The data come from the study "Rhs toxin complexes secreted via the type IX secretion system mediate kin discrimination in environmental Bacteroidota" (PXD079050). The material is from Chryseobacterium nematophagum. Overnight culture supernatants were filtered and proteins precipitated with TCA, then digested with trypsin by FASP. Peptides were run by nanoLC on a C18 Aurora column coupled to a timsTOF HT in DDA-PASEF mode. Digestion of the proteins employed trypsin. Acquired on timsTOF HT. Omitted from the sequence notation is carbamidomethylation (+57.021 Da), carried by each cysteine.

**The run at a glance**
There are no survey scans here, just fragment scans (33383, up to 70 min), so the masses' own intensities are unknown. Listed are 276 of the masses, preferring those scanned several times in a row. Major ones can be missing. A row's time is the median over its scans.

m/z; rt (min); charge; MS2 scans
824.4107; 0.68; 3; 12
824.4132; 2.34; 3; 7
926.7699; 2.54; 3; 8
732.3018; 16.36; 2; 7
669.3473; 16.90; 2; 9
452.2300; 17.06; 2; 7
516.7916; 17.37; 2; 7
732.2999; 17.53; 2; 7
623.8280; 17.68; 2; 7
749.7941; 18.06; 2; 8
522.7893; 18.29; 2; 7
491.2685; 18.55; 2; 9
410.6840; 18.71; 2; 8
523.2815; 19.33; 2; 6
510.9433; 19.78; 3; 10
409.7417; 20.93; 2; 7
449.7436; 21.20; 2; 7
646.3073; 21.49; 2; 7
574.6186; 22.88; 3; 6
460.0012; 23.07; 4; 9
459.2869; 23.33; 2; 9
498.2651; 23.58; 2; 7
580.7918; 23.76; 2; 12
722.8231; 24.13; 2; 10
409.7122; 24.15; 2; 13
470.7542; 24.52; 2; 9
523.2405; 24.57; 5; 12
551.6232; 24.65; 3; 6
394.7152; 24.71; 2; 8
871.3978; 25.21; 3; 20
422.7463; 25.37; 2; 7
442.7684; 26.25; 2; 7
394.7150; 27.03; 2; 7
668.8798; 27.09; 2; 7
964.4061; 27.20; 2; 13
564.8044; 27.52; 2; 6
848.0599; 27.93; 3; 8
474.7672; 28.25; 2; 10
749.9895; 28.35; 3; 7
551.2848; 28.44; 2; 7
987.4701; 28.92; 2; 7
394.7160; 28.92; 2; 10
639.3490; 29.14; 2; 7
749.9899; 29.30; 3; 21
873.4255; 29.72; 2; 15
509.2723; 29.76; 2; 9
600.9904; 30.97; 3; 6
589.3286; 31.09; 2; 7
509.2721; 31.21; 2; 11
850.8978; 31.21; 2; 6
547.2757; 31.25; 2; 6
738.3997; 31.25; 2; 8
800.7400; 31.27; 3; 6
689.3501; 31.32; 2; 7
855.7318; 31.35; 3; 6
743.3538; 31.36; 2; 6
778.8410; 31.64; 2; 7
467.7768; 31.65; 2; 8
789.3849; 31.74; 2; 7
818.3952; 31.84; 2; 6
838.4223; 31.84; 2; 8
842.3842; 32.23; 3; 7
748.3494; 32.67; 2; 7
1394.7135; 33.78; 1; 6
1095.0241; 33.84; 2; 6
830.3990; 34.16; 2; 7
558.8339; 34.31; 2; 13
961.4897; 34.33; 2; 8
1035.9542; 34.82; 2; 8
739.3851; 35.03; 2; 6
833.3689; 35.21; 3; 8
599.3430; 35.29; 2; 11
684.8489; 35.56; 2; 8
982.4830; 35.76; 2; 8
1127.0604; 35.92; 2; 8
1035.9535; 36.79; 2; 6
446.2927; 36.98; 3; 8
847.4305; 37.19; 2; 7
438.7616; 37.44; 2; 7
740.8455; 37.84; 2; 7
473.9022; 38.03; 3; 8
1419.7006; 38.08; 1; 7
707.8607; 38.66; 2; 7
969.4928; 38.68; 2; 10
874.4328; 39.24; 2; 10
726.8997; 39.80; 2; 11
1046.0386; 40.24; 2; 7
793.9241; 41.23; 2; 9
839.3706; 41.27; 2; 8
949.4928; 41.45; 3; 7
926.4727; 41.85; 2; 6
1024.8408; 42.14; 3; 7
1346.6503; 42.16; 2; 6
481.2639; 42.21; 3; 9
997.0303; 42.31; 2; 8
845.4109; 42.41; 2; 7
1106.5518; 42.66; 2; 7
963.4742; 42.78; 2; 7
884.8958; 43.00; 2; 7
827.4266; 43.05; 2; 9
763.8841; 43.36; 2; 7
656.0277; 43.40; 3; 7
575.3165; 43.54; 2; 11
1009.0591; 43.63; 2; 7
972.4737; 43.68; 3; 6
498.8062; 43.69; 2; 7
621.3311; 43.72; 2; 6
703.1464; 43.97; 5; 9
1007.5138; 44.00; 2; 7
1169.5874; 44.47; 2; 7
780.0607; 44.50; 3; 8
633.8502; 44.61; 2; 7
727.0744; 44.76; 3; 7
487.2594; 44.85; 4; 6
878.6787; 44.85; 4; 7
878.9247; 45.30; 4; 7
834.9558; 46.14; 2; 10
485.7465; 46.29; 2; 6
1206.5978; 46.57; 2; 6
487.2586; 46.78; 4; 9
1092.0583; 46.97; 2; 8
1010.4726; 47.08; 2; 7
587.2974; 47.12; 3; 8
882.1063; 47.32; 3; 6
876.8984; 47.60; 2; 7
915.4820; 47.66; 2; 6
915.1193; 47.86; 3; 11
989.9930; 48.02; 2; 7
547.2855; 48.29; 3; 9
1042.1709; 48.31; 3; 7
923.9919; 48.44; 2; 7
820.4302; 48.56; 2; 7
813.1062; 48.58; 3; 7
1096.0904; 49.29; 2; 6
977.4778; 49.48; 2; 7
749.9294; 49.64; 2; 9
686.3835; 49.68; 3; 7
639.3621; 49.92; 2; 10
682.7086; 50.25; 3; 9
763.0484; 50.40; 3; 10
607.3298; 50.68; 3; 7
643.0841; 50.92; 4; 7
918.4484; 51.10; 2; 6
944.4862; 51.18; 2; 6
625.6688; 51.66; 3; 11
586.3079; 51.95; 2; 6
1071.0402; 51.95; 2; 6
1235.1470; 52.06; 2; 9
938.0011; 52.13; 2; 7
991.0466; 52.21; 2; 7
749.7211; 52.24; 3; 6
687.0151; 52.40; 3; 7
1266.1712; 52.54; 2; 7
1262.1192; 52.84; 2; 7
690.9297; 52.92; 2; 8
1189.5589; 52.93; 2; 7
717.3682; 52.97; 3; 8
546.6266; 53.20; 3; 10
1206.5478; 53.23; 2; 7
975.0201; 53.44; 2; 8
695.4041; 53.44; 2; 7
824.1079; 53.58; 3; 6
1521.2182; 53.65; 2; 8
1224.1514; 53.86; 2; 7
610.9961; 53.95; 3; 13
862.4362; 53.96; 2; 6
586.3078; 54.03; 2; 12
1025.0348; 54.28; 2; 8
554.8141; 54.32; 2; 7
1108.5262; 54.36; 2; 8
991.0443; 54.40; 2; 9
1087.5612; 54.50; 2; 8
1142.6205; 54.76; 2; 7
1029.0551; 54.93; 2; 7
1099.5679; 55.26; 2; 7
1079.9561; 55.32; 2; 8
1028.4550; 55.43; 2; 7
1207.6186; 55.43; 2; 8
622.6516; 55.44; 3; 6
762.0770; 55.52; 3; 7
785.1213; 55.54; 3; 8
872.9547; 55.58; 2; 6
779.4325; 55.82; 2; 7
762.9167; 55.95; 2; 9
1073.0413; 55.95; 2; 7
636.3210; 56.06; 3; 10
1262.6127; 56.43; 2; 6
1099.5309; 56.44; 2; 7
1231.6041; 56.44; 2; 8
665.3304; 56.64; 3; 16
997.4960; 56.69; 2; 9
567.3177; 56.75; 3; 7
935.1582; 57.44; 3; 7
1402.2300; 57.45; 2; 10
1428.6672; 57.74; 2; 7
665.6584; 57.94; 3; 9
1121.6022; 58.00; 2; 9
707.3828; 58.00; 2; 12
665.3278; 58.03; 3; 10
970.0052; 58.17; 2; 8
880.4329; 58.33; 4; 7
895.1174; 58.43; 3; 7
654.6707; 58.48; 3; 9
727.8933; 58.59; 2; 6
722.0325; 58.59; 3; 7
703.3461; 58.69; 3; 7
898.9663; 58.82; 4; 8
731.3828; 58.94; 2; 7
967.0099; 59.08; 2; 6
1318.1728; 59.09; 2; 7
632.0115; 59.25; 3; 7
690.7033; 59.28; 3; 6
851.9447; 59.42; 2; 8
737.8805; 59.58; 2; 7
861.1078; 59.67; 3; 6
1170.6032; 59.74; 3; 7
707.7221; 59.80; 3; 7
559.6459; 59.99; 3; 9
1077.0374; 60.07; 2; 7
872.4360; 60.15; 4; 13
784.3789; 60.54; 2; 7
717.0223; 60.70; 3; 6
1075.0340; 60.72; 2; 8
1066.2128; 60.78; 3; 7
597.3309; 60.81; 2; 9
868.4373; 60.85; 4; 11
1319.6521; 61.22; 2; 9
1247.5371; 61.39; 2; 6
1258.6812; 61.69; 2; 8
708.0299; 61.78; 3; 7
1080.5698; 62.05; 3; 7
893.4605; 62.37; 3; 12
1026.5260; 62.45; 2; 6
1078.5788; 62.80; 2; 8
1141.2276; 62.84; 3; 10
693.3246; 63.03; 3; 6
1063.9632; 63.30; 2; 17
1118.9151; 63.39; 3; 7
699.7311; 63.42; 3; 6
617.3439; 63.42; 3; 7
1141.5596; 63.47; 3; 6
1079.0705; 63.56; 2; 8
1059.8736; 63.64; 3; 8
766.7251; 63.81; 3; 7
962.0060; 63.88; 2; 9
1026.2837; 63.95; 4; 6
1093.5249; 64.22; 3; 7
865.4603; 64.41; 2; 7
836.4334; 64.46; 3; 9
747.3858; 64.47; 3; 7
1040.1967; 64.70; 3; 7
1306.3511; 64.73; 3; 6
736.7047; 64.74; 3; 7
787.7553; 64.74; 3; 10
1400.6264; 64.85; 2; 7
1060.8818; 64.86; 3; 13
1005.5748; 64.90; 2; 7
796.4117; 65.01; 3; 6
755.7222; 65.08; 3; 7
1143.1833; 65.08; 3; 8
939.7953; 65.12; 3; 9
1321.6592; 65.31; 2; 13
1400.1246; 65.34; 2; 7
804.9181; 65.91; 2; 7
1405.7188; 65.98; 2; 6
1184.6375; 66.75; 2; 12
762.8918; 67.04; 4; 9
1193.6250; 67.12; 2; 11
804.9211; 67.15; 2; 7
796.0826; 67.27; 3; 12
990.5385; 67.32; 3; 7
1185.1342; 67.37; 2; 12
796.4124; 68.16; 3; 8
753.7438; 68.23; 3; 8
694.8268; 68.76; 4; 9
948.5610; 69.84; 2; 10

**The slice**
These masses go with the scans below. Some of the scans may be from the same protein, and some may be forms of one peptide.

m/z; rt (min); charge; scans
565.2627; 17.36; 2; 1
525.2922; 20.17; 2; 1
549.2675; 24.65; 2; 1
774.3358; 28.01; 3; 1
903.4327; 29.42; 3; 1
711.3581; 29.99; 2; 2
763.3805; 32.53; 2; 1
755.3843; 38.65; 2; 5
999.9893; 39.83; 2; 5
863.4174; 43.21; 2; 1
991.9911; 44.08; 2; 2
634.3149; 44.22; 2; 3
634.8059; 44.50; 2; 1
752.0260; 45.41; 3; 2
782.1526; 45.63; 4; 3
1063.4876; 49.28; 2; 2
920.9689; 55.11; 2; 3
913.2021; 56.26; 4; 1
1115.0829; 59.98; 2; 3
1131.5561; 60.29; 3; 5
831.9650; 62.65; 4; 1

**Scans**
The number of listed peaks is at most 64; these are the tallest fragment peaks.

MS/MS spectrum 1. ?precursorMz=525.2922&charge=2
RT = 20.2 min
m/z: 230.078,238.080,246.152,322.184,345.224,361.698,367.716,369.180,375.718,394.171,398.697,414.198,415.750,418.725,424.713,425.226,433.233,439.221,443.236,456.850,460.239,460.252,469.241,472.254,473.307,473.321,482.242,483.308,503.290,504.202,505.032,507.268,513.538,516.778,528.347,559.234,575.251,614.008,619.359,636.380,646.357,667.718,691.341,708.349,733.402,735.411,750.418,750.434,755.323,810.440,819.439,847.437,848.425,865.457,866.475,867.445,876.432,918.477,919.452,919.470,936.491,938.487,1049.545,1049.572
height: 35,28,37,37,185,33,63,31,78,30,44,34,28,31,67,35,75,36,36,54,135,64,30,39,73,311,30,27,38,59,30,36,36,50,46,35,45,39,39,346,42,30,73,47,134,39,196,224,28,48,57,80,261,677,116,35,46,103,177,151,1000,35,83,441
Best candidate: LADNYKVAR (prob. 0.99)
Source protein: Elongation factor G (fusA, A0A3M7LG00)
Annotation: 246.15 -> y2 +AR | 345.22 -> y3 +V | 473.32 -> y4 +K | 636.38 -> y5 +Y | 750.42 -> y6 +N | 375.72 -> y6²⁺ | 865.46 -> y7 +D | 433.23 -> y7²⁺ | 936.49 -> y8 +A | 414.20 -> b4 | 619.36 -> y5-NH3 | 733.40 -> y6-NH3 | 847.44 -> y7-H2O | 848.43 -> y7-NH3 | 424.71 -> y7-NH3²⁺ | 918.48 -> y8-H2O | 919.47 -> y8-NH3 | 460.24 -> y8-NH3²⁺ | 516.78 -> p-NH3²⁺ | 1049.57 -> p | 230.08 -> internal DN

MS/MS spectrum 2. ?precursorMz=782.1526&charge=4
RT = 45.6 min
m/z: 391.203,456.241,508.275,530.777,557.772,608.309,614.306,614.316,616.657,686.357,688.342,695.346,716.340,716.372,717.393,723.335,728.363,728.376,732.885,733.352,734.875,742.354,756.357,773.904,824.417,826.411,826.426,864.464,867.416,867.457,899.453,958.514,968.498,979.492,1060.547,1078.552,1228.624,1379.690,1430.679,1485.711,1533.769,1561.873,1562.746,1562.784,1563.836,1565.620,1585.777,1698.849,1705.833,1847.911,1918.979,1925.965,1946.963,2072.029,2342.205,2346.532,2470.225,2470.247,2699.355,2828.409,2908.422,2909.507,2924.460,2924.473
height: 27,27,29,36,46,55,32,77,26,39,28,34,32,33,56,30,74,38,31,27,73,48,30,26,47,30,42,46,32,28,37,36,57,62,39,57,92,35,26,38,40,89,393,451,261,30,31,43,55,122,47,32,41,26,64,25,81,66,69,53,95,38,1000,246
Best candidate: SLPETKPYHFNIIDTPGHVDFTVEVNR (prob. 0.90)
Source protein: Elongation factor G (fusA, A0A3M7LG00)
Annotation: 717.39 -> y6 | 864.46 -> y7 +F | 979.49 -> y8 +D | 1078.55 -> y9 +V | 608.31 -> y10²⁺ +H | 1585.78 -> y14 | 1698.85 -> y15 +I | 1925.97 -> y17 +NI | 2470.23 -> y21 | 2699.36 -> y23 +TK | 2828.41 -> y24 +E | 716.37 -> b19³⁺ | 1060.55 -> y9-H2O | 530.78 -> y9-H2O²⁺ | 2908.42 -> y25-NH3 | 899.45 -> b8-NH3

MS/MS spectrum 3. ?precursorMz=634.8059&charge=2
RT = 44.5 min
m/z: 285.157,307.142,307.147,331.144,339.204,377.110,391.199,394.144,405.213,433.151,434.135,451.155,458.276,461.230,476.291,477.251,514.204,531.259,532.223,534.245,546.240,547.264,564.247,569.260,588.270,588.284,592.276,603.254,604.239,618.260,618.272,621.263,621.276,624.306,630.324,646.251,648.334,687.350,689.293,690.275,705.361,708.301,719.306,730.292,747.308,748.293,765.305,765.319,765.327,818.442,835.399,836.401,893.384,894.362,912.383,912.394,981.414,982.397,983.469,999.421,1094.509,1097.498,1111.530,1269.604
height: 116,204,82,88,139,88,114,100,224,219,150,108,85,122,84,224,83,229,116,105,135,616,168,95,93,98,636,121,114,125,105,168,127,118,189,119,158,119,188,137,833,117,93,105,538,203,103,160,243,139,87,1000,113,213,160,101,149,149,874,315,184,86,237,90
Best candidate: GVQFMLDAVCK via the M+1 peak (prob. 0.55); alternatively GVQ[Deamidated]FMLDAVCK (prob. 0.15)
The 1 Da shift has two readings: isotope or deamidation.
Source protein: Elongation factor G (fusA, A0A3M7LG00), if the peptide is right
Annotation, taking the likeliest candidate: 307.14 -> y2 +CK | 477.25 -> y4 +AV | 592.28 -> y5 +D | 705.36 -> y6 +L | 836.40 -> y7 +M | 983.47 -> y8 +F | 1111.53 -> y9 +Q | 285.16 -> b3 +GVQ | 687.35 -> y6-H2O | 1094.51 -> y9-NH3 | 547.26 -> y9-H2O²⁺ | 546.24 -> b5-NH3 | 331.14 -> internal AVC

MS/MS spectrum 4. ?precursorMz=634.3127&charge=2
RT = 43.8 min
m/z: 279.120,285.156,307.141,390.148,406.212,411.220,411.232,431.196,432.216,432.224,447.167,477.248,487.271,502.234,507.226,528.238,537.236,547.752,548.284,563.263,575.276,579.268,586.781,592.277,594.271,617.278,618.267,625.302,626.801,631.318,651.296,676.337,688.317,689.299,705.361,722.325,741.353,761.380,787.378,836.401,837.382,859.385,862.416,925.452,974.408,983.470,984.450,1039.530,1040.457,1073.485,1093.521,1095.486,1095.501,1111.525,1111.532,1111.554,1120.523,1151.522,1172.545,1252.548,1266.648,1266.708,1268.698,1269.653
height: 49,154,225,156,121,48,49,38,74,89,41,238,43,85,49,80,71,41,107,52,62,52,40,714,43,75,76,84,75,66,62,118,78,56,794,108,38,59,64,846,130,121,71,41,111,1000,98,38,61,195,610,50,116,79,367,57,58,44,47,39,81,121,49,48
Best candidate: GVQFMLDAVCK (prob. 0.99)
Source protein: Elongation factor G (fusA, A0A3M7LG00)
Annotation: 307.14 -> y2 +CK | 406.21 -> y3 +V | 477.25 -> y4 +A | 592.28 -> y5 +D | 705.36 -> y6 +L | 836.40 -> y7 +M | 983.47 -> y8 +F | 1111.53 -> y9 +Q | 285.16 -> b3 +GVQ | 432.22 -> b4 +F | 563.26 -> b5 +M | 862.42 -> b8 +LDA | 1093.52 -> y9-H2O | 547.75 -> y9-NH3²⁺ | 625.30 -> p-H2O²⁺ | 431.20 -> internal MLDA | 507.23 -> internal FMLD

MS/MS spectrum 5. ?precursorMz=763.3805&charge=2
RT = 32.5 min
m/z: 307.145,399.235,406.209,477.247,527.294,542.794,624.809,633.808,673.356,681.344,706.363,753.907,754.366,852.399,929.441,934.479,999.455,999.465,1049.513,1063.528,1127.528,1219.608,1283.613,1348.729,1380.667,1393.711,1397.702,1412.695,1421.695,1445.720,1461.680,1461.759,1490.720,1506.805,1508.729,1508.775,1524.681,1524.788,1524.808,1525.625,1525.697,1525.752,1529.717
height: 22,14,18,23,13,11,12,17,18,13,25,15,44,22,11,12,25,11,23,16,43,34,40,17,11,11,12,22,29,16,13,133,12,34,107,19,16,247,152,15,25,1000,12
Against scan 4, the neutral mass is about 258.14 Da heavier. Shared peaks include scan 4's y2, y3 and y4.
Best candidate: NKGVQFM[Oxidation]LDAVCK (prob. 0.99)
Source protein: Elongation factor G (fusA, A0A3M7LG00)
Annotation: 307.15 -> y2 +CK | 406.21 -> y3 +V | 477.25 -> y4 +A | 852.40 -> y7 +M[Oxidation]LD | 999.47 -> y8 +F | 1127.53 -> y9 +Q | 1283.61 -> y11 +GV | 706.36 -> y12²⁺ +K | 399.24 -> b4 | 527.29 -> b5 +Q | 934.48 -> b8 +FM[Oxidation]L | 1049.51 -> b9 +D | 1219.61 -> b11 +AV | 1063.53 -> y9-CH4SO | 633.81 -> y11-NH3²⁺ | 1393.71 -> y12-H2O | 754.37 -> p-H2O²⁺ | 1525.75 -> p

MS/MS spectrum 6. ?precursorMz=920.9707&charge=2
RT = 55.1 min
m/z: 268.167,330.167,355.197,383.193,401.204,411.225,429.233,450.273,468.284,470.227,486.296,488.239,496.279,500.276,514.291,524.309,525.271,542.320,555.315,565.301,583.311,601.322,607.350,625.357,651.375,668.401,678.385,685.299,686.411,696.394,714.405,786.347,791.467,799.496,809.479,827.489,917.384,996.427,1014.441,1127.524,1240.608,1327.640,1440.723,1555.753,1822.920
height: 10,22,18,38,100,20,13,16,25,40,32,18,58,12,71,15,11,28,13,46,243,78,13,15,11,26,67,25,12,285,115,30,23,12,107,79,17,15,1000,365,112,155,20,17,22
Best candidate: ATIDLSIIPMTCGSSFK (prob. 0.99)
Source protein: Elongation factor G (fusA, A0A3M7LG00)
Annotation: 525.27 -> y5 | 685.30 -> y6 +C | 786.35 -> y7 +T | 917.38 -> y8 +M | 1014.44 -> y9 +P | 1127.52 -> y10 +I | 1240.61 -> y11 +I | 1327.64 -> y12 +S | 1440.72 -> y13 +L | 1555.75 -> y14 +D | 401.20 -> b4 | 514.29 -> b5 +L | 601.32 -> b6 +S | 714.41 -> b7 +I | 827.49 -> b8 +I | 996.43 -> y9-H2O | 268.17 -> b3-H2O | 383.19 -> b4-H2O | 496.28 -> b5-H2O | 583.31 -> b6-H2O | 696.39 -> b7-H2O | 809.48 -> b8-H2O | 486.30 -> a5 | 686.41 -> a7 | 799.50 -> a8 | 330.17 -> internal TID | 429.23 -> internal IDLS

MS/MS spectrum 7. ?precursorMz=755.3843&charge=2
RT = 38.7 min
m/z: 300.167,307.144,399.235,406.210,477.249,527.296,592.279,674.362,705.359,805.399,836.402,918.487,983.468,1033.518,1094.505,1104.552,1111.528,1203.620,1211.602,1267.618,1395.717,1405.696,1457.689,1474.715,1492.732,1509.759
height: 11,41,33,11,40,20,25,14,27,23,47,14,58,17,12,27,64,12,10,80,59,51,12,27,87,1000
Against scan 5, this peptide measures about 15.99 Da lighter. Recurring here: that scan's b4, b5, y2, y3 and y4. Moved by the same mass: scan 5's b8 to 918.49, b9 to 1033.52, b11 to 1203.62, y7 to 836.40, y8 to 983.47.
Best candidate: NKGVQFMLDAVCK (prob. 0.99)
Source protein: Elongation factor G (fusA, A0A3M7LG00)
Annotation: 307.14 -> y2 +CK | 406.21 -> y3 +V | 477.25 -> y4 +A | 592.28 -> y5 +D | 705.36 -> y6 +L | 836.40 -> y7 +M | 983.47 -> y8 +F | 1111.53 -> y9 +Q | 1267.62 -> y11 +GV | 1395.72 -> y12 +K | 300.17 -> b3 +NKG | 399.24 -> b4 +V | 527.30 -> b5 +Q | 674.36 -> b6 +F | 805.40 -> b7 +M | 918.49 -> b8 +L | 1033.52 -> b9 +D | 1104.55 -> b10 +A | 1203.62 -> b11 +V | 1094.51 -> y9-NH3 | 1509.76 -> p

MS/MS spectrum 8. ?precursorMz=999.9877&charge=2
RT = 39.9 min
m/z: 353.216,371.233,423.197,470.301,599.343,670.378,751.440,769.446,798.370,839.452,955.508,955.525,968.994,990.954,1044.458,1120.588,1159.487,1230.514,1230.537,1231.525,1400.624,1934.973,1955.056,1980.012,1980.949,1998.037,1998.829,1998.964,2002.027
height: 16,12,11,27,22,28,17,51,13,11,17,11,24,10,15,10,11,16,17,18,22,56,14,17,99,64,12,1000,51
Best candidate: EKLVEAVADYDETLM[Oxidation]EK (prob. 0.99)
Source protein: Elongation factor G (fusA, A0A3M7LG00)
Annotation: 423.20 -> y3 +M[Oxidation]EK | 1044.46 -> y8 | 1159.49 -> y9 +D | 1230.51 -> y10 +A | 1400.62 -> y12 +AV | 371.23 -> b3 +EKL | 470.30 -> b4 +V | 599.34 -> b5 +E | 670.38 -> b6 +A | 769.45 -> b7 +V | 955.51 -> b9 +AD | 353.22 -> b3-H2O | 751.44 -> b7-H2O | 1998.96 -> p | 1231.53 -> y10+i

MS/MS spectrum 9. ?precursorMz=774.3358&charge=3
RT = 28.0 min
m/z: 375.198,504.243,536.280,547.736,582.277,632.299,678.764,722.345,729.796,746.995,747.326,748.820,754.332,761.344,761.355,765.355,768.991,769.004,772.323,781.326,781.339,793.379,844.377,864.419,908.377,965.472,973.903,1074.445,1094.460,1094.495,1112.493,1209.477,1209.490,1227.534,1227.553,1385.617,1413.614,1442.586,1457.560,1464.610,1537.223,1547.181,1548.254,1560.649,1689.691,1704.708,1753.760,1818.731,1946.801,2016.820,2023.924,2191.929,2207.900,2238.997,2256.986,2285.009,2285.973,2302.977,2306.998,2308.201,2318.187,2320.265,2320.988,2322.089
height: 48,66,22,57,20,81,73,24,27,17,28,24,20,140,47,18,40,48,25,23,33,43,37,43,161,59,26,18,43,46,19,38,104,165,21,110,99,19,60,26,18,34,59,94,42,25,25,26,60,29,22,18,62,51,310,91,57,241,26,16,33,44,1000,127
Best candidate: IGEVHEGAATM[Oxidation]DWM[Oxidation]EQEAER (prob. 0.99)
Source protein: Elongation factor G (fusA, A0A3M7LG00)
Annotation: 375.20 -> y3 +AER | 504.24 -> y4 +E | 632.30 -> y5 +Q | 761.34 -> y6 +E | 908.38 -> y7 +M[Oxidation] | 1094.46 -> y8 +W | 547.74 -> y8²⁺ | 1209.49 -> y9 +D | 678.76 -> y10²⁺ +M[Oxidation] | 1457.56 -> y11 +T | 2207.90 -> y19 | 536.28 -> b5 | 722.35 -> b7 +EG | 793.38 -> b8 +A | 864.42 -> b9 +A | 965.47 -> b10 +T | 1112.49 -> b11 +M[Oxidation] | 1227.53 -> b12 +D | 1413.61 -> b13 +W | 1560.65 -> b14 +M[Oxidation] | 1689.69 -> b15 +E | 1946.80 -> b17 +QE | 973.90 -> b17²⁺ | 844.38 -> y7-CH4SO | 1464.61 -> y12-CH4SO | 1094.50 -> b11-H2O | 1753.76 -> b16-CH4SO | 1385.62 -> a13 | 2320.99 -> p

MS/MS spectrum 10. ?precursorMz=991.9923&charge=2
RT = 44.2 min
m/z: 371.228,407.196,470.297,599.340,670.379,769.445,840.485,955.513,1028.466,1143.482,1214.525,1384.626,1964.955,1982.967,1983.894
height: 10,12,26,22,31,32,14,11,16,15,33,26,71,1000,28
Relative to scan 8, this peptide measures about 15.99 Da lighter. Recurring here: that scan's b3, b4, b5, b6, b7 and b9. Shifted by that mass: scan 8's y3 to 407.20, y8 to 1028.47, y9 to 1143.48, y10 to 1214.53, y12 to 1384.63.
Best candidate: EKLVEAVADYDETLMEK (prob. 0.99)
Source protein: Elongation factor G (fusA, A0A3M7LG00)
Annotation: 407.20 -> y3 +MEK | 1028.47 -> y8 | 1143.48 -> y9 +D | 1214.53 -> y10 +A | 1384.63 -> y12 +AV | 371.23 -> b3 +EKL | 470.30 -> b4 +V | 599.34 -> b5 +E | 670.38 -> b6 +A | 769.45 -> b7 +V | 840.49 -> b8 +A | 955.51 -> b9 +D | 1982.97 -> p

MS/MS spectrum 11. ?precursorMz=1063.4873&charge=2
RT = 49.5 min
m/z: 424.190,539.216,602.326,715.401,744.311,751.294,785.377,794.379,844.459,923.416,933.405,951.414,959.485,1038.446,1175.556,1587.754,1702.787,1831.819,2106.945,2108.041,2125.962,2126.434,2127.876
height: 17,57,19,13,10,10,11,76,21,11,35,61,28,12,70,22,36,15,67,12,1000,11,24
Best candidate: FFEDPDSISEDEINEALR (prob. 0.99)
Source protein: Elongation factor G (fusA, A0A3M7LG00)
Annotation: 602.33 -> y5 | 715.40 -> y6 +I | 844.46 -> y7 +E | 959.49 -> y8 +D | 1175.56 -> y10 +SE | 1587.75 -> y14 | 794.38 -> y14²⁺ | 1702.79 -> y15 +D | 1831.82 -> y16 +E | 424.19 -> b3 +FFE | 539.22 -> b4 +D | 751.29 -> b6 +PD | 951.41 -> b8 +SI | 1038.45 -> b9 +S | 785.38 -> y14-H2O²⁺ | 933.41 -> b8-H2O | 923.42 -> a8 | 2125.96 -> p

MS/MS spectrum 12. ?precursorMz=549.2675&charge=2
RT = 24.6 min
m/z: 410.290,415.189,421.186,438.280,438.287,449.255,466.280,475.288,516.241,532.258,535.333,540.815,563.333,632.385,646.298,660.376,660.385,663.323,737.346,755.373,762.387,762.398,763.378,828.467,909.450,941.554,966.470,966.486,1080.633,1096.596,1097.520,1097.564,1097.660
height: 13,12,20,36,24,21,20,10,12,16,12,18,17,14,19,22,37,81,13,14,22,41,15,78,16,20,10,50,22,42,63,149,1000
Best candidate: MGFVNKMDR (prob. 0.90)
Source protein: Elongation factor G (fusA, A0A3M7LG00)
Annotation: 421.19 -> y3 +MDR | 663.32 -> y5 +NK | 762.39 -> y6 +V | 909.45 -> y7 +F | 966.49 -> y8 +G | 532.26 -> y4-NH3 | 646.30 -> y5-NH3 | 1097.52 -> p

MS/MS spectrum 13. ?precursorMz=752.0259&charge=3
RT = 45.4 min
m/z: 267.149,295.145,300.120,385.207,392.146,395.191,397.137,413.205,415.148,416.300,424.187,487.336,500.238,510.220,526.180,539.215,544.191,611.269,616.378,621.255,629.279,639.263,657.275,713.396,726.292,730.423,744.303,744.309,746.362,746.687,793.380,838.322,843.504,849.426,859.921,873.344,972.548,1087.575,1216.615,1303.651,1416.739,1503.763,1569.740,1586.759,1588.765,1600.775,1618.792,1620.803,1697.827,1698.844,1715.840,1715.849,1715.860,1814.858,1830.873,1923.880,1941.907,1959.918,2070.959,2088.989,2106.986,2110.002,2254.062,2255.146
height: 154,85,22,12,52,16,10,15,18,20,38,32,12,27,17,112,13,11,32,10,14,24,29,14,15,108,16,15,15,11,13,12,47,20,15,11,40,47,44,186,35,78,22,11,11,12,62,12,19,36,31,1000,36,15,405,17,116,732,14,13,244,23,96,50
Relative to scan 11, the neutral mass is about 128.10 Da heavier. Shared peaks include scan 11's b3 and b4. Moved by the same mass: scan 11's y5 to 730.42 (y6 here), y6 to 843.50 (y7 here), y7 to 972.55 (y8 here), y8 to 1087.58 (y9 here), y10 to 1303.65 (y11 here).
Best candidate: FFEDPDSISEDEINEALRK (prob. 0.99)
Source protein: Elongation factor G (fusA, A0A3M7LG00)
Annotation: 416.30 -> y3 +LRK | 487.34 -> y4 +A | 616.38 -> y5 +E | 730.42 -> y6 +N | 843.50 -> y7 +I | 972.55 -> y8 +E | 1087.58 -> y9 +D | 1216.62 -> y10 +E | 1303.65 -> y11 +S | 1416.74 -> y12 +I | 1503.76 -> y13 +S | 1618.79 -> y14 +D | 1715.85 -> y15 +P | 1830.87 -> y16 +D | 1959.92 -> y17 +E | 2106.99 -> y18 +F | 295.15 -> b2 +FF | 424.19 -> b3 +E | 539.22 -> b4 +D | 838.32 -> b7 +PDS | 713.40 -> y6-NH3 | 1600.78 -> y14-H2O | 1697.83 -> y15-H2O | 849.43 -> y15-H2O²⁺ | 1941.91 -> y17-H2O | 2088.99 -> y18-H2O | 267.15 -> a2 | 2254.06 -> p | 300.12 -> internal PDS | 392.15 -> internal FED | 413.21 -> internal PDSI | 415.15 -> internal DPDS | 500.24 -> internal PDSIS | 629.28 -> internal PDSISE | 1698.84 -> y15-H2O+i

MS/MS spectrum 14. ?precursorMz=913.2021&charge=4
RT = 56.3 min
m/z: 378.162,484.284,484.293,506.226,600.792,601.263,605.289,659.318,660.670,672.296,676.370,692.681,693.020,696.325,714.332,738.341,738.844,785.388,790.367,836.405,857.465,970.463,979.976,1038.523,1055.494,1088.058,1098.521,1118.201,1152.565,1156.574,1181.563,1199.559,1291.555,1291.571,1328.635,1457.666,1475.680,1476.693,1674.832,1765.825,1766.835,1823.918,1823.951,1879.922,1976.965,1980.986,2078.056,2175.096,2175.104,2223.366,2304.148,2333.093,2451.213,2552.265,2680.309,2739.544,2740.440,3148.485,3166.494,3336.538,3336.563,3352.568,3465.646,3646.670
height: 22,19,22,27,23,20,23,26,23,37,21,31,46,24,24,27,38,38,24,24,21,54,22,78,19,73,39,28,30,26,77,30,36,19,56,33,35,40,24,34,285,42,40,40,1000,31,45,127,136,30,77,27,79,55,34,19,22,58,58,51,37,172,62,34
Best candidate: AIIWDDAGQGATFEVVPIPDDMKDEVLEYREK (prob. 0.90)
Source protein: Elongation factor G (fusA, A0A3M7LG00)
Annotation: 1766.84 -> y14 | 1879.92 -> y15 +I | 1976.97 -> y16 +P | 1038.52 -> y17²⁺ +V | 692.68 -> y17³⁺ | 2175.10 -> y18 +V | 1088.06 -> y18²⁺ | 2304.15 -> y19 +E | 1152.57 -> y19²⁺ | 2451.21 -> y20 +F | 2552.27 -> y21 +T | 2680.31 -> y23 +GA | 3166.49 -> y28 | 3352.57 -> y29 +W | 1118.20 -> y29³⁺ | 3465.65 -> y30 +I | 484.29 -> b4 | 785.39 -> b7 +DDA | 970.46 -> b9 +GQ | 1098.52 -> b11 +GA | 1199.56 -> b12 +T | 1475.68 -> b14 +FE | 1980.99 -> b19 | 979.98 -> y16-H2O²⁺ | 3148.49 -> y28-H2O | 696.33 -> b6-H2O | 1181.56 -> b12-H2O | 1328.64 -> b13-H2O | 1457.67 -> b14-H2O | 693.02 -> y17³⁺+i | 1476.69 -> b14+i

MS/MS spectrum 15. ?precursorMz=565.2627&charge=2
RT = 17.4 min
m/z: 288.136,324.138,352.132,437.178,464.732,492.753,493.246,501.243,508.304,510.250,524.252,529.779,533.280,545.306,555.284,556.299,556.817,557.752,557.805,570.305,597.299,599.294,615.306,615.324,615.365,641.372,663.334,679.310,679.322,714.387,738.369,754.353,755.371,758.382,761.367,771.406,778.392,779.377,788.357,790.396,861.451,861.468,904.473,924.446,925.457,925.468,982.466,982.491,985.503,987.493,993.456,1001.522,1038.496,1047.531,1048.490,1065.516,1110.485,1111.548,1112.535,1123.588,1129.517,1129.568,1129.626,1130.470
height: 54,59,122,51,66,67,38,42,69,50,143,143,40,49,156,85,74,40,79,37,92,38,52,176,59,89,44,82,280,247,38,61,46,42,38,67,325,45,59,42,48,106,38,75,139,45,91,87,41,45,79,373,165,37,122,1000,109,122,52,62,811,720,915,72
Best candidate: M[Oxidation]GFVNKM[Oxidation]DR (prob. 0.90)
Source protein: Elongation factor G (fusA, A0A3M7LG00)
Annotation: 437.18 -> y3 +M[Oxidation]DR | 679.32 -> y5 +NK | 778.39 -> y6 +V | 925.46 -> y7 +F | 982.47 -> y8 +G | 352.13 -> b3 +M[Oxidation]GF | 615.32 -> y5-CH4SO | 714.39 -> y6-CH4SO | 761.37 -> y6-NH3 | 861.45 -> y7-CH4SO | 288.14 -> b3-CH4SO | 501.24 -> b5-CH4SO | 324.14 -> a3 | 1129.52 -> p

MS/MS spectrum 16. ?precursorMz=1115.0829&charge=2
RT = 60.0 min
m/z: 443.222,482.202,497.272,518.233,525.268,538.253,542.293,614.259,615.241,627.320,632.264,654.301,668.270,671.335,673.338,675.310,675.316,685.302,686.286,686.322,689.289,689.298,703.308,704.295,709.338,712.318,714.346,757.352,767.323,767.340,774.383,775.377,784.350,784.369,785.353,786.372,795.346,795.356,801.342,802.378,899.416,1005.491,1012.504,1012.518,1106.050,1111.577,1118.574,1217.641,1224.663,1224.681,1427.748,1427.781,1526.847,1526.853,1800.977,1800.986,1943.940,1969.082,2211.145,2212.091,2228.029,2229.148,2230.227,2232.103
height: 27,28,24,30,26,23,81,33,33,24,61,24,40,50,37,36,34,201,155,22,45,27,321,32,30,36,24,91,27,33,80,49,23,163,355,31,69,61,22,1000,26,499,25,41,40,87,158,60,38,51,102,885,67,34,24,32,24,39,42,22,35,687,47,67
Best candidate: EMLGSNAVPIVLPIGAEEDFK (prob. 0.99)
Source protein: Elongation factor G (fusA, A0A3M7LG00)
Annotation: 538.25 -> y4 | 795.36 -> y7 +GAE | 1005.49 -> y9 +PI | 1118.57 -> y10 +L | 1217.64 -> y11 +V | 1427.78 -> y13 +PI | 1526.85 -> y14 +V | 1969.08 -> y19 | 518.23 -> b5 | 632.26 -> b6 +N | 703.31 -> b7 +A | 802.38 -> b8 +V | 899.42 -> b9 +P | 1012.52 -> b10 +I | 1111.58 -> b11 +V | 1224.66 -> b12 +L | 614.26 -> b6-H2O | 615.24 -> b6-NH3 | 685.30 -> b7-H2O | 686.29 -> b7-NH3 | 784.37 -> b8-H2O | 785.35 -> b8-NH3 | 675.32 -> a7 | 774.38 -> a8 | 2229.15 -> p

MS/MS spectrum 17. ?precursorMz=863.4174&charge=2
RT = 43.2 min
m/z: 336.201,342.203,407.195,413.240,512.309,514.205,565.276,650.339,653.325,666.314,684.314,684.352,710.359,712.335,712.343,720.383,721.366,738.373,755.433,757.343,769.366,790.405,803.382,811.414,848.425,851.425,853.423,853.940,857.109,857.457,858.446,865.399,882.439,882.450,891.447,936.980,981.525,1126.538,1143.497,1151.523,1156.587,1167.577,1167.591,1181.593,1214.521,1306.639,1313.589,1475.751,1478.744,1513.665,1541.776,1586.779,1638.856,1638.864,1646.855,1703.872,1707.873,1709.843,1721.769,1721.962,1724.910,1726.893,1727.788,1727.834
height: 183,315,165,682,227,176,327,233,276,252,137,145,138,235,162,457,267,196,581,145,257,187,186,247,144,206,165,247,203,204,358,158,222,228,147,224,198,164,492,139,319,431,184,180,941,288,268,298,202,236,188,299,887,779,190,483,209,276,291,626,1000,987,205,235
Against scan 10, this peptide measures about 257.15 Da lighter. Shared peaks include that scan's y3, y9 and y10. Moved by the same mass: scan 10's b6 to 413.24 (b4 here).
Best candidate: LVEAVADYDETLMEK (prob. 0.99)
Source protein: Elongation factor G (fusA, A0A3M7LG00)
Annotation: 407.20 -> y3 +MEK | 865.40 -> y7 | 1143.50 -> y9 +DY | 1214.52 -> y10 +A | 1313.59 -> y11 +V | 1513.67 -> y13 +EA | 757.34 -> y13²⁺ | 342.20 -> b3 +LVE | 413.24 -> b4 +A | 512.31 -> b5 +V | 684.31 -> y12-NH3²⁺
Probable co-eluting peptide: VVHDNFGIVEGLM[Oxidation]TTVHATTATQK [z=3] - 336.20 -> b3 | 565.28 -> b5 | 712.34 -> b6 | 769.37 -> b7 | 882.45 -> b8 | 1167.58 -> b11 | 1475.75 -> y14 | 1703.87 -> y16

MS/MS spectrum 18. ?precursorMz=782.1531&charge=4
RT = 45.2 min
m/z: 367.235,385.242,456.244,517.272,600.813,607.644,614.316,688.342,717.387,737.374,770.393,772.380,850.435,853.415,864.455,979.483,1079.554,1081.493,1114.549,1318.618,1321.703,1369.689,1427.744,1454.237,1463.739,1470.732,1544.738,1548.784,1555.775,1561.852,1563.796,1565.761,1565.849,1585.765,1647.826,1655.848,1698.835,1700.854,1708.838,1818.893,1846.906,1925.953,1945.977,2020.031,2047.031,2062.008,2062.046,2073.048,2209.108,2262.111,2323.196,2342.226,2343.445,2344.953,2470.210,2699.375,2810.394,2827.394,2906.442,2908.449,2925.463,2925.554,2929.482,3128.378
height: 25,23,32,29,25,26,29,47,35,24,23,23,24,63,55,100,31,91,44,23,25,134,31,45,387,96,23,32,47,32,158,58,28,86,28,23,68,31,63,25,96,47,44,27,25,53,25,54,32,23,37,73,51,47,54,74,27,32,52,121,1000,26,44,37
The same precursor as scan 2 and at about the same time. The peaks in common include that scan's y6, y7, y8, y14, y15, y17, y21 and y23.
Best candidate: SLPETKPYHFNIIDTPGHVDFTVEVNR (prob. 0.99)
Source protein: Elongation factor G (fusA, A0A3M7LG00)
Annotation: 517.27 -> y4 | 717.39 -> y6 +TV | 864.46 -> y7 +F | 979.48 -> y8 +D | 1369.69 -> y12 | 1470.73 -> y13 +T | 1585.77 -> y14 +D | 1698.84 -> y15 +I | 1925.95 -> y17 +NI | 2073.05 -> y18 +F | 737.37 -> y19³⁺ +H | 2470.21 -> y21 +PY | 2699.38 -> y23 +TK | 2925.46 -> y25 +PE | 600.81 -> b10²⁺ | 1427.74 -> b12 +NI | 1655.85 -> b14 +ID | 2262.11 -> b20 | 2810.39 -> y24-H2O | 2908.45 -> y25-NH3 | 1454.24 -> y25-H2O²⁺ | 456.24 -> internal PETK | 772.38 -> internal PYHFNI

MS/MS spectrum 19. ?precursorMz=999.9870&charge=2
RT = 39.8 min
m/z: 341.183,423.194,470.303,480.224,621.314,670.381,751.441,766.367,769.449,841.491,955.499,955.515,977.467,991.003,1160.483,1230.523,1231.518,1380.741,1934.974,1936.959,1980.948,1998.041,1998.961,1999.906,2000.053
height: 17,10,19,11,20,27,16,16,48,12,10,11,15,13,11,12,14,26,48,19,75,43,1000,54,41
The same precursor as scan 8 and at about the same time. Shared peaks include scan 8's b4, b6, b7, b9, y3 and y10.
Best candidate: EKLVEAVADYDETLM[Oxidation]EK (prob. 0.90)
Source protein: Elongation factor G (fusA, A0A3M7LG00)
Annotation: 423.19 -> y3 +M[Oxidation]EK | 766.37 -> y6 +ETL | 1230.52 -> y10 | 470.30 -> b4 | 670.38 -> b6 +EA | 769.45 -> b7 +V | 955.52 -> b9 +AD | 751.44 -> b7-H2O | 1998.96 -> p | 1231.52 -> y10+i

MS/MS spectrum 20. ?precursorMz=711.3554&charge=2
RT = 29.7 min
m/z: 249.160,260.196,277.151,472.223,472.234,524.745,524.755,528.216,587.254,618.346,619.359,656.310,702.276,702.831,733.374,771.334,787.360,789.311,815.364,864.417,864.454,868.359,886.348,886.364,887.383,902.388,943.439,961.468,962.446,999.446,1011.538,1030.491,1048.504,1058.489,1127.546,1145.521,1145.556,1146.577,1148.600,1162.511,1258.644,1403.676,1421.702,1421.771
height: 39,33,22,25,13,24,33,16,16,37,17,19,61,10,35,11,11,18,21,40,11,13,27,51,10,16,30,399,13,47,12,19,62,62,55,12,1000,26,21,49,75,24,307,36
Best candidate: YLPSPMDKDDIK (prob. 0.99)
Source protein: Elongation factor G (fusA, A0A3M7LG00)
Annotation: 260.20 -> y2 +IK | 618.35 -> y5 +KDD | 733.37 -> y6 +D | 864.42 -> y7 +M | 961.47 -> y8 +P | 1048.50 -> y9 +S | 524.76 -> y9²⁺ | 1145.56 -> y10 +P | 1258.64 -> y11 +L | 277.15 -> b2 +YL | 1162.51 -> b10 | 472.23 -> y4-H2O | 1030.49 -> y9-H2O | 1127.55 -> y10-H2O | 249.16 -> a2 | 702.83 -> p-NH3²⁺ | 1421.70 -> p | 472.22 -> internal PMDK | 528.22 -> internal PSPMD | 587.25 -> internal PMDKD | 656.31 -> internal PSPMDK | 702.28 -> internal PMDKDD

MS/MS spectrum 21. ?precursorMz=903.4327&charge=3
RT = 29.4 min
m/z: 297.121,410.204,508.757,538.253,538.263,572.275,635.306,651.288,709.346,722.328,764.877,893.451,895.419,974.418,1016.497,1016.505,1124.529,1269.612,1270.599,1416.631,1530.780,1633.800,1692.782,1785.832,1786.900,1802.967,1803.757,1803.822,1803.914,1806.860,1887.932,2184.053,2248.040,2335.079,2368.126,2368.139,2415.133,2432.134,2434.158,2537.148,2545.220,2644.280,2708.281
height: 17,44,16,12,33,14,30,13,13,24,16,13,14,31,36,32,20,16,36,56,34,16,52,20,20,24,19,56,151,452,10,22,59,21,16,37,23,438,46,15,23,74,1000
Relative to scan 20, this peptide measures about 1286.58 Da heavier. Moved by the same mass: scan 20's y8 to 2248.04 (y20 here), y9 to 2335.08 (y21 here), y10 to 2432.13 (y22 here), y11 to 2545.22 (y23 here).
Best candidate: YLPSPM[Oxidation]DKDDIKGTDPNTDAEITR (prob. 0.90)
Source protein: Elongation factor G (fusA, A0A3M7LG00)
Annotation: 1016.50 -> y9 | 508.76 -> y9²⁺ | 709.35 -> y13²⁺ | 1530.78 -> y14 +I | 2248.04 -> y20 | 1124.53 -> y20²⁺ | 2335.08 -> y21 +S | 2432.13 -> y22 +P | 2545.22 -> y23 +L | 1692.78 -> b15 | 895.42 -> b16²⁺ +P | 2184.05 -> y20-CH4SO | 2368.13 -> y22-CH4SO | 2415.13 -> b22-H2O | 2708.28 -> p

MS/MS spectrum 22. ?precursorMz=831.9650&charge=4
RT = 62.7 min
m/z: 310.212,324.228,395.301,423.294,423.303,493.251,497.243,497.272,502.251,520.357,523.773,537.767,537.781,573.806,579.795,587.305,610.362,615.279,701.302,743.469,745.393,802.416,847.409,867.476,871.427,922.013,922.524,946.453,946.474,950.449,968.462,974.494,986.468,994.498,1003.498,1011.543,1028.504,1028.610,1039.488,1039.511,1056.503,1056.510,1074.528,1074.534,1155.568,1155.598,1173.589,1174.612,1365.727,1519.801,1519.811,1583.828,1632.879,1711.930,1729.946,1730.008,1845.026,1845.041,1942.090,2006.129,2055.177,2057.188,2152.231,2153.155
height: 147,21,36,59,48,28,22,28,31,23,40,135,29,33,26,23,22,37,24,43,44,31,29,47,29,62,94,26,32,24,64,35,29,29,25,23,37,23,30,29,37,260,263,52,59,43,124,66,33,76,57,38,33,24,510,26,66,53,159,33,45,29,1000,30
Best candidate: QVKEM[Oxidation]LGSNAVPIVLPIGAEEDFKGVVDLIK (prob. 0.90)
Source protein: Elongation factor G (fusA, A0A3M7LG00)
Annotation: 743.47 -> y7 | 1519.80 -> y14 | 1632.88 -> y15 +I | 1729.95 -> y16 +P | 922.01 -> y17²⁺ +L | 1942.09 -> y18 +V | 2055.18 -> y19 +I | 2152.23 -> y20 +P | 745.39 -> b6 | 802.42 -> b7 +G | 1003.50 -> b9 +SN | 502.25 -> b9²⁺ | 1074.53 -> b10 +A | 537.77 -> b10²⁺ | 1173.59 -> b11 +V | 587.31 -> b11²⁺ | 1711.93 -> y16-H2O | 615.28 -> b5-NH3 | 871.43 -> b8-H2O | 986.47 -> b9-NH3 | 493.25 -> b9-H2O²⁺ | 1056.51 -> b10-H2O | 1155.57 -> b11-H2O | 1365.73 -> b13-H2O | 1845.03 -> b18-H2O | 310.21 -> internal VPI | 324.23 -> internal LPI | 423.29 -> internal PIVL

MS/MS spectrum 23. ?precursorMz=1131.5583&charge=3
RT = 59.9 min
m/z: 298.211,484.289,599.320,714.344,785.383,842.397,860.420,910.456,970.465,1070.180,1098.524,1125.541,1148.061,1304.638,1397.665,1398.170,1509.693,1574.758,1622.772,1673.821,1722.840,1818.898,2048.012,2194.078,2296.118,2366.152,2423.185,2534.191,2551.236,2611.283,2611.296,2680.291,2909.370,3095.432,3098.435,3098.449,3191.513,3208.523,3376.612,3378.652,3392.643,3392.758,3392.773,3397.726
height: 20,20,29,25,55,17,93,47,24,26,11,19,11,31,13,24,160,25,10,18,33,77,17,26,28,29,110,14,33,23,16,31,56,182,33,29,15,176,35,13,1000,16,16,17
Against scan 14, this peptide measures about 257.13 Da lighter. Shared peaks include scan 14's b4, b7, b9 and b11. Moved by the same mass: scan 14's y14 to 1509.69 (y12 here), y15 to 1622.77 (y13 here), y20 to 2194.08 (y18 here), y23 to 2423.19 (y21 here), y28 to 2909.37 (y26 here).
Best candidate: AIIWDDAGQGATFEVVPIPDDMKDEVLEYR (prob. 0.99)
Source protein: Elongation factor G (fusA, A0A3M7LG00)
Annotation: 1509.69 -> y12 | 1622.77 -> y13 +I | 860.42 -> y14²⁺ +P | 1818.90 -> y15 +V | 2194.08 -> y18 +FEV | 1148.06 -> y19²⁺ +T | 2366.15 -> y20 +A | 2423.19 -> y21 +G | 2551.24 -> y22 +Q | 1304.64 -> y23²⁺ +G | 1397.67 -> y25²⁺ +DA | 2909.37 -> y26 +D | 3095.43 -> y27 +W | 3208.52 -> y28 +I | 1070.18 -> y28³⁺ | 298.21 -> b3 +AII | 484.29 -> b4 +W | 599.32 -> b5 +D | 714.34 -> b6 +D | 785.38 -> b7 +A | 842.40 -> b8 +G | 970.47 -> b9 +Q | 1098.52 -> b11 +GA | 1574.76 -> b15 | 1673.82 -> b16 +V | 2534.19 -> y22-NH3 | 3191.51 -> y28-NH3 | 1398.17 -> b26-H2O²⁺ | 1125.54 -> p-H2O³⁺ | 3392.64 -> p

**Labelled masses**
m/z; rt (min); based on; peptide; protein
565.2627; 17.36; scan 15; M[Oxidation]GFVNKM[Oxidation]DR; fusA
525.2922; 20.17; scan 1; LADNYKVAR; fusA
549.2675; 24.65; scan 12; MGFVNKMDR; fusA
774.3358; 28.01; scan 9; IGEVHEGAATM[Oxidation]DWM[Oxidation]EQEAER; fusA
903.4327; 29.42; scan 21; YLPSPM[Oxidation]DKDDIKGTDPNTDAEITR; fusA
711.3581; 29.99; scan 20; YLPSPMDKDDIK; fusA
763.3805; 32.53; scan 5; NKGVQFM[Oxidation]LDAVCK; fusA
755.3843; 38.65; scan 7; NKGVQFMLDAVCK; fusA
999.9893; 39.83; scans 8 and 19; EKLVEAVADYDETLM[Oxidation]EK; fusA
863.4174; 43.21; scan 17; LVEAVADYDETLMEK; fusA
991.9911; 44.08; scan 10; EKLVEAVADYDETLMEK; fusA
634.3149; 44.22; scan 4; GVQFMLDAVCK; fusA
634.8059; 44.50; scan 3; GVQFMLDAVCK via the M+1 peak (uncertain); fusA, if the peptide is right
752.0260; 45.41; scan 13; FFEDPDSISEDEINEALRK; fusA
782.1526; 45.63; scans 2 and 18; SLPETKPYHFNIIDTPGHVDFTVEVNR; fusA
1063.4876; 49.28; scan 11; FFEDPDSISEDEINEALR; fusA
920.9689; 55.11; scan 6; ATIDLSIIPMTCGSSFK; fusA
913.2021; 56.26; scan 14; AIIWDDAGQGATFEVVPIPDDMKDEVLEYREK; fusA
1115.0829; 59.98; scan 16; EMLGSNAVPIVLPIGAEEDFK; fusA
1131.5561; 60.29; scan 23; AIIWDDAGQGATFEVVPIPDDMKDEVLEYR; fusA
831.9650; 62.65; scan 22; QVKEM[Oxidation]LGSNAVPIVLPIGAEEDFKGVVDLIK; fusA

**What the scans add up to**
- Scans 1, 2, 4, 5, 6, 7, 8, 9, 10, 11, 12, 13, 14, 15, 16, 17, 18, 19, 20, 21, 22 and 23: 17 peptides of Elongation factor G (fusA, A0A3M7LG00). These scans cover residues 38-57, 79-105, 133-150, 161-191 and 194-313 of its 705 residues. Scan 3 may belong here too.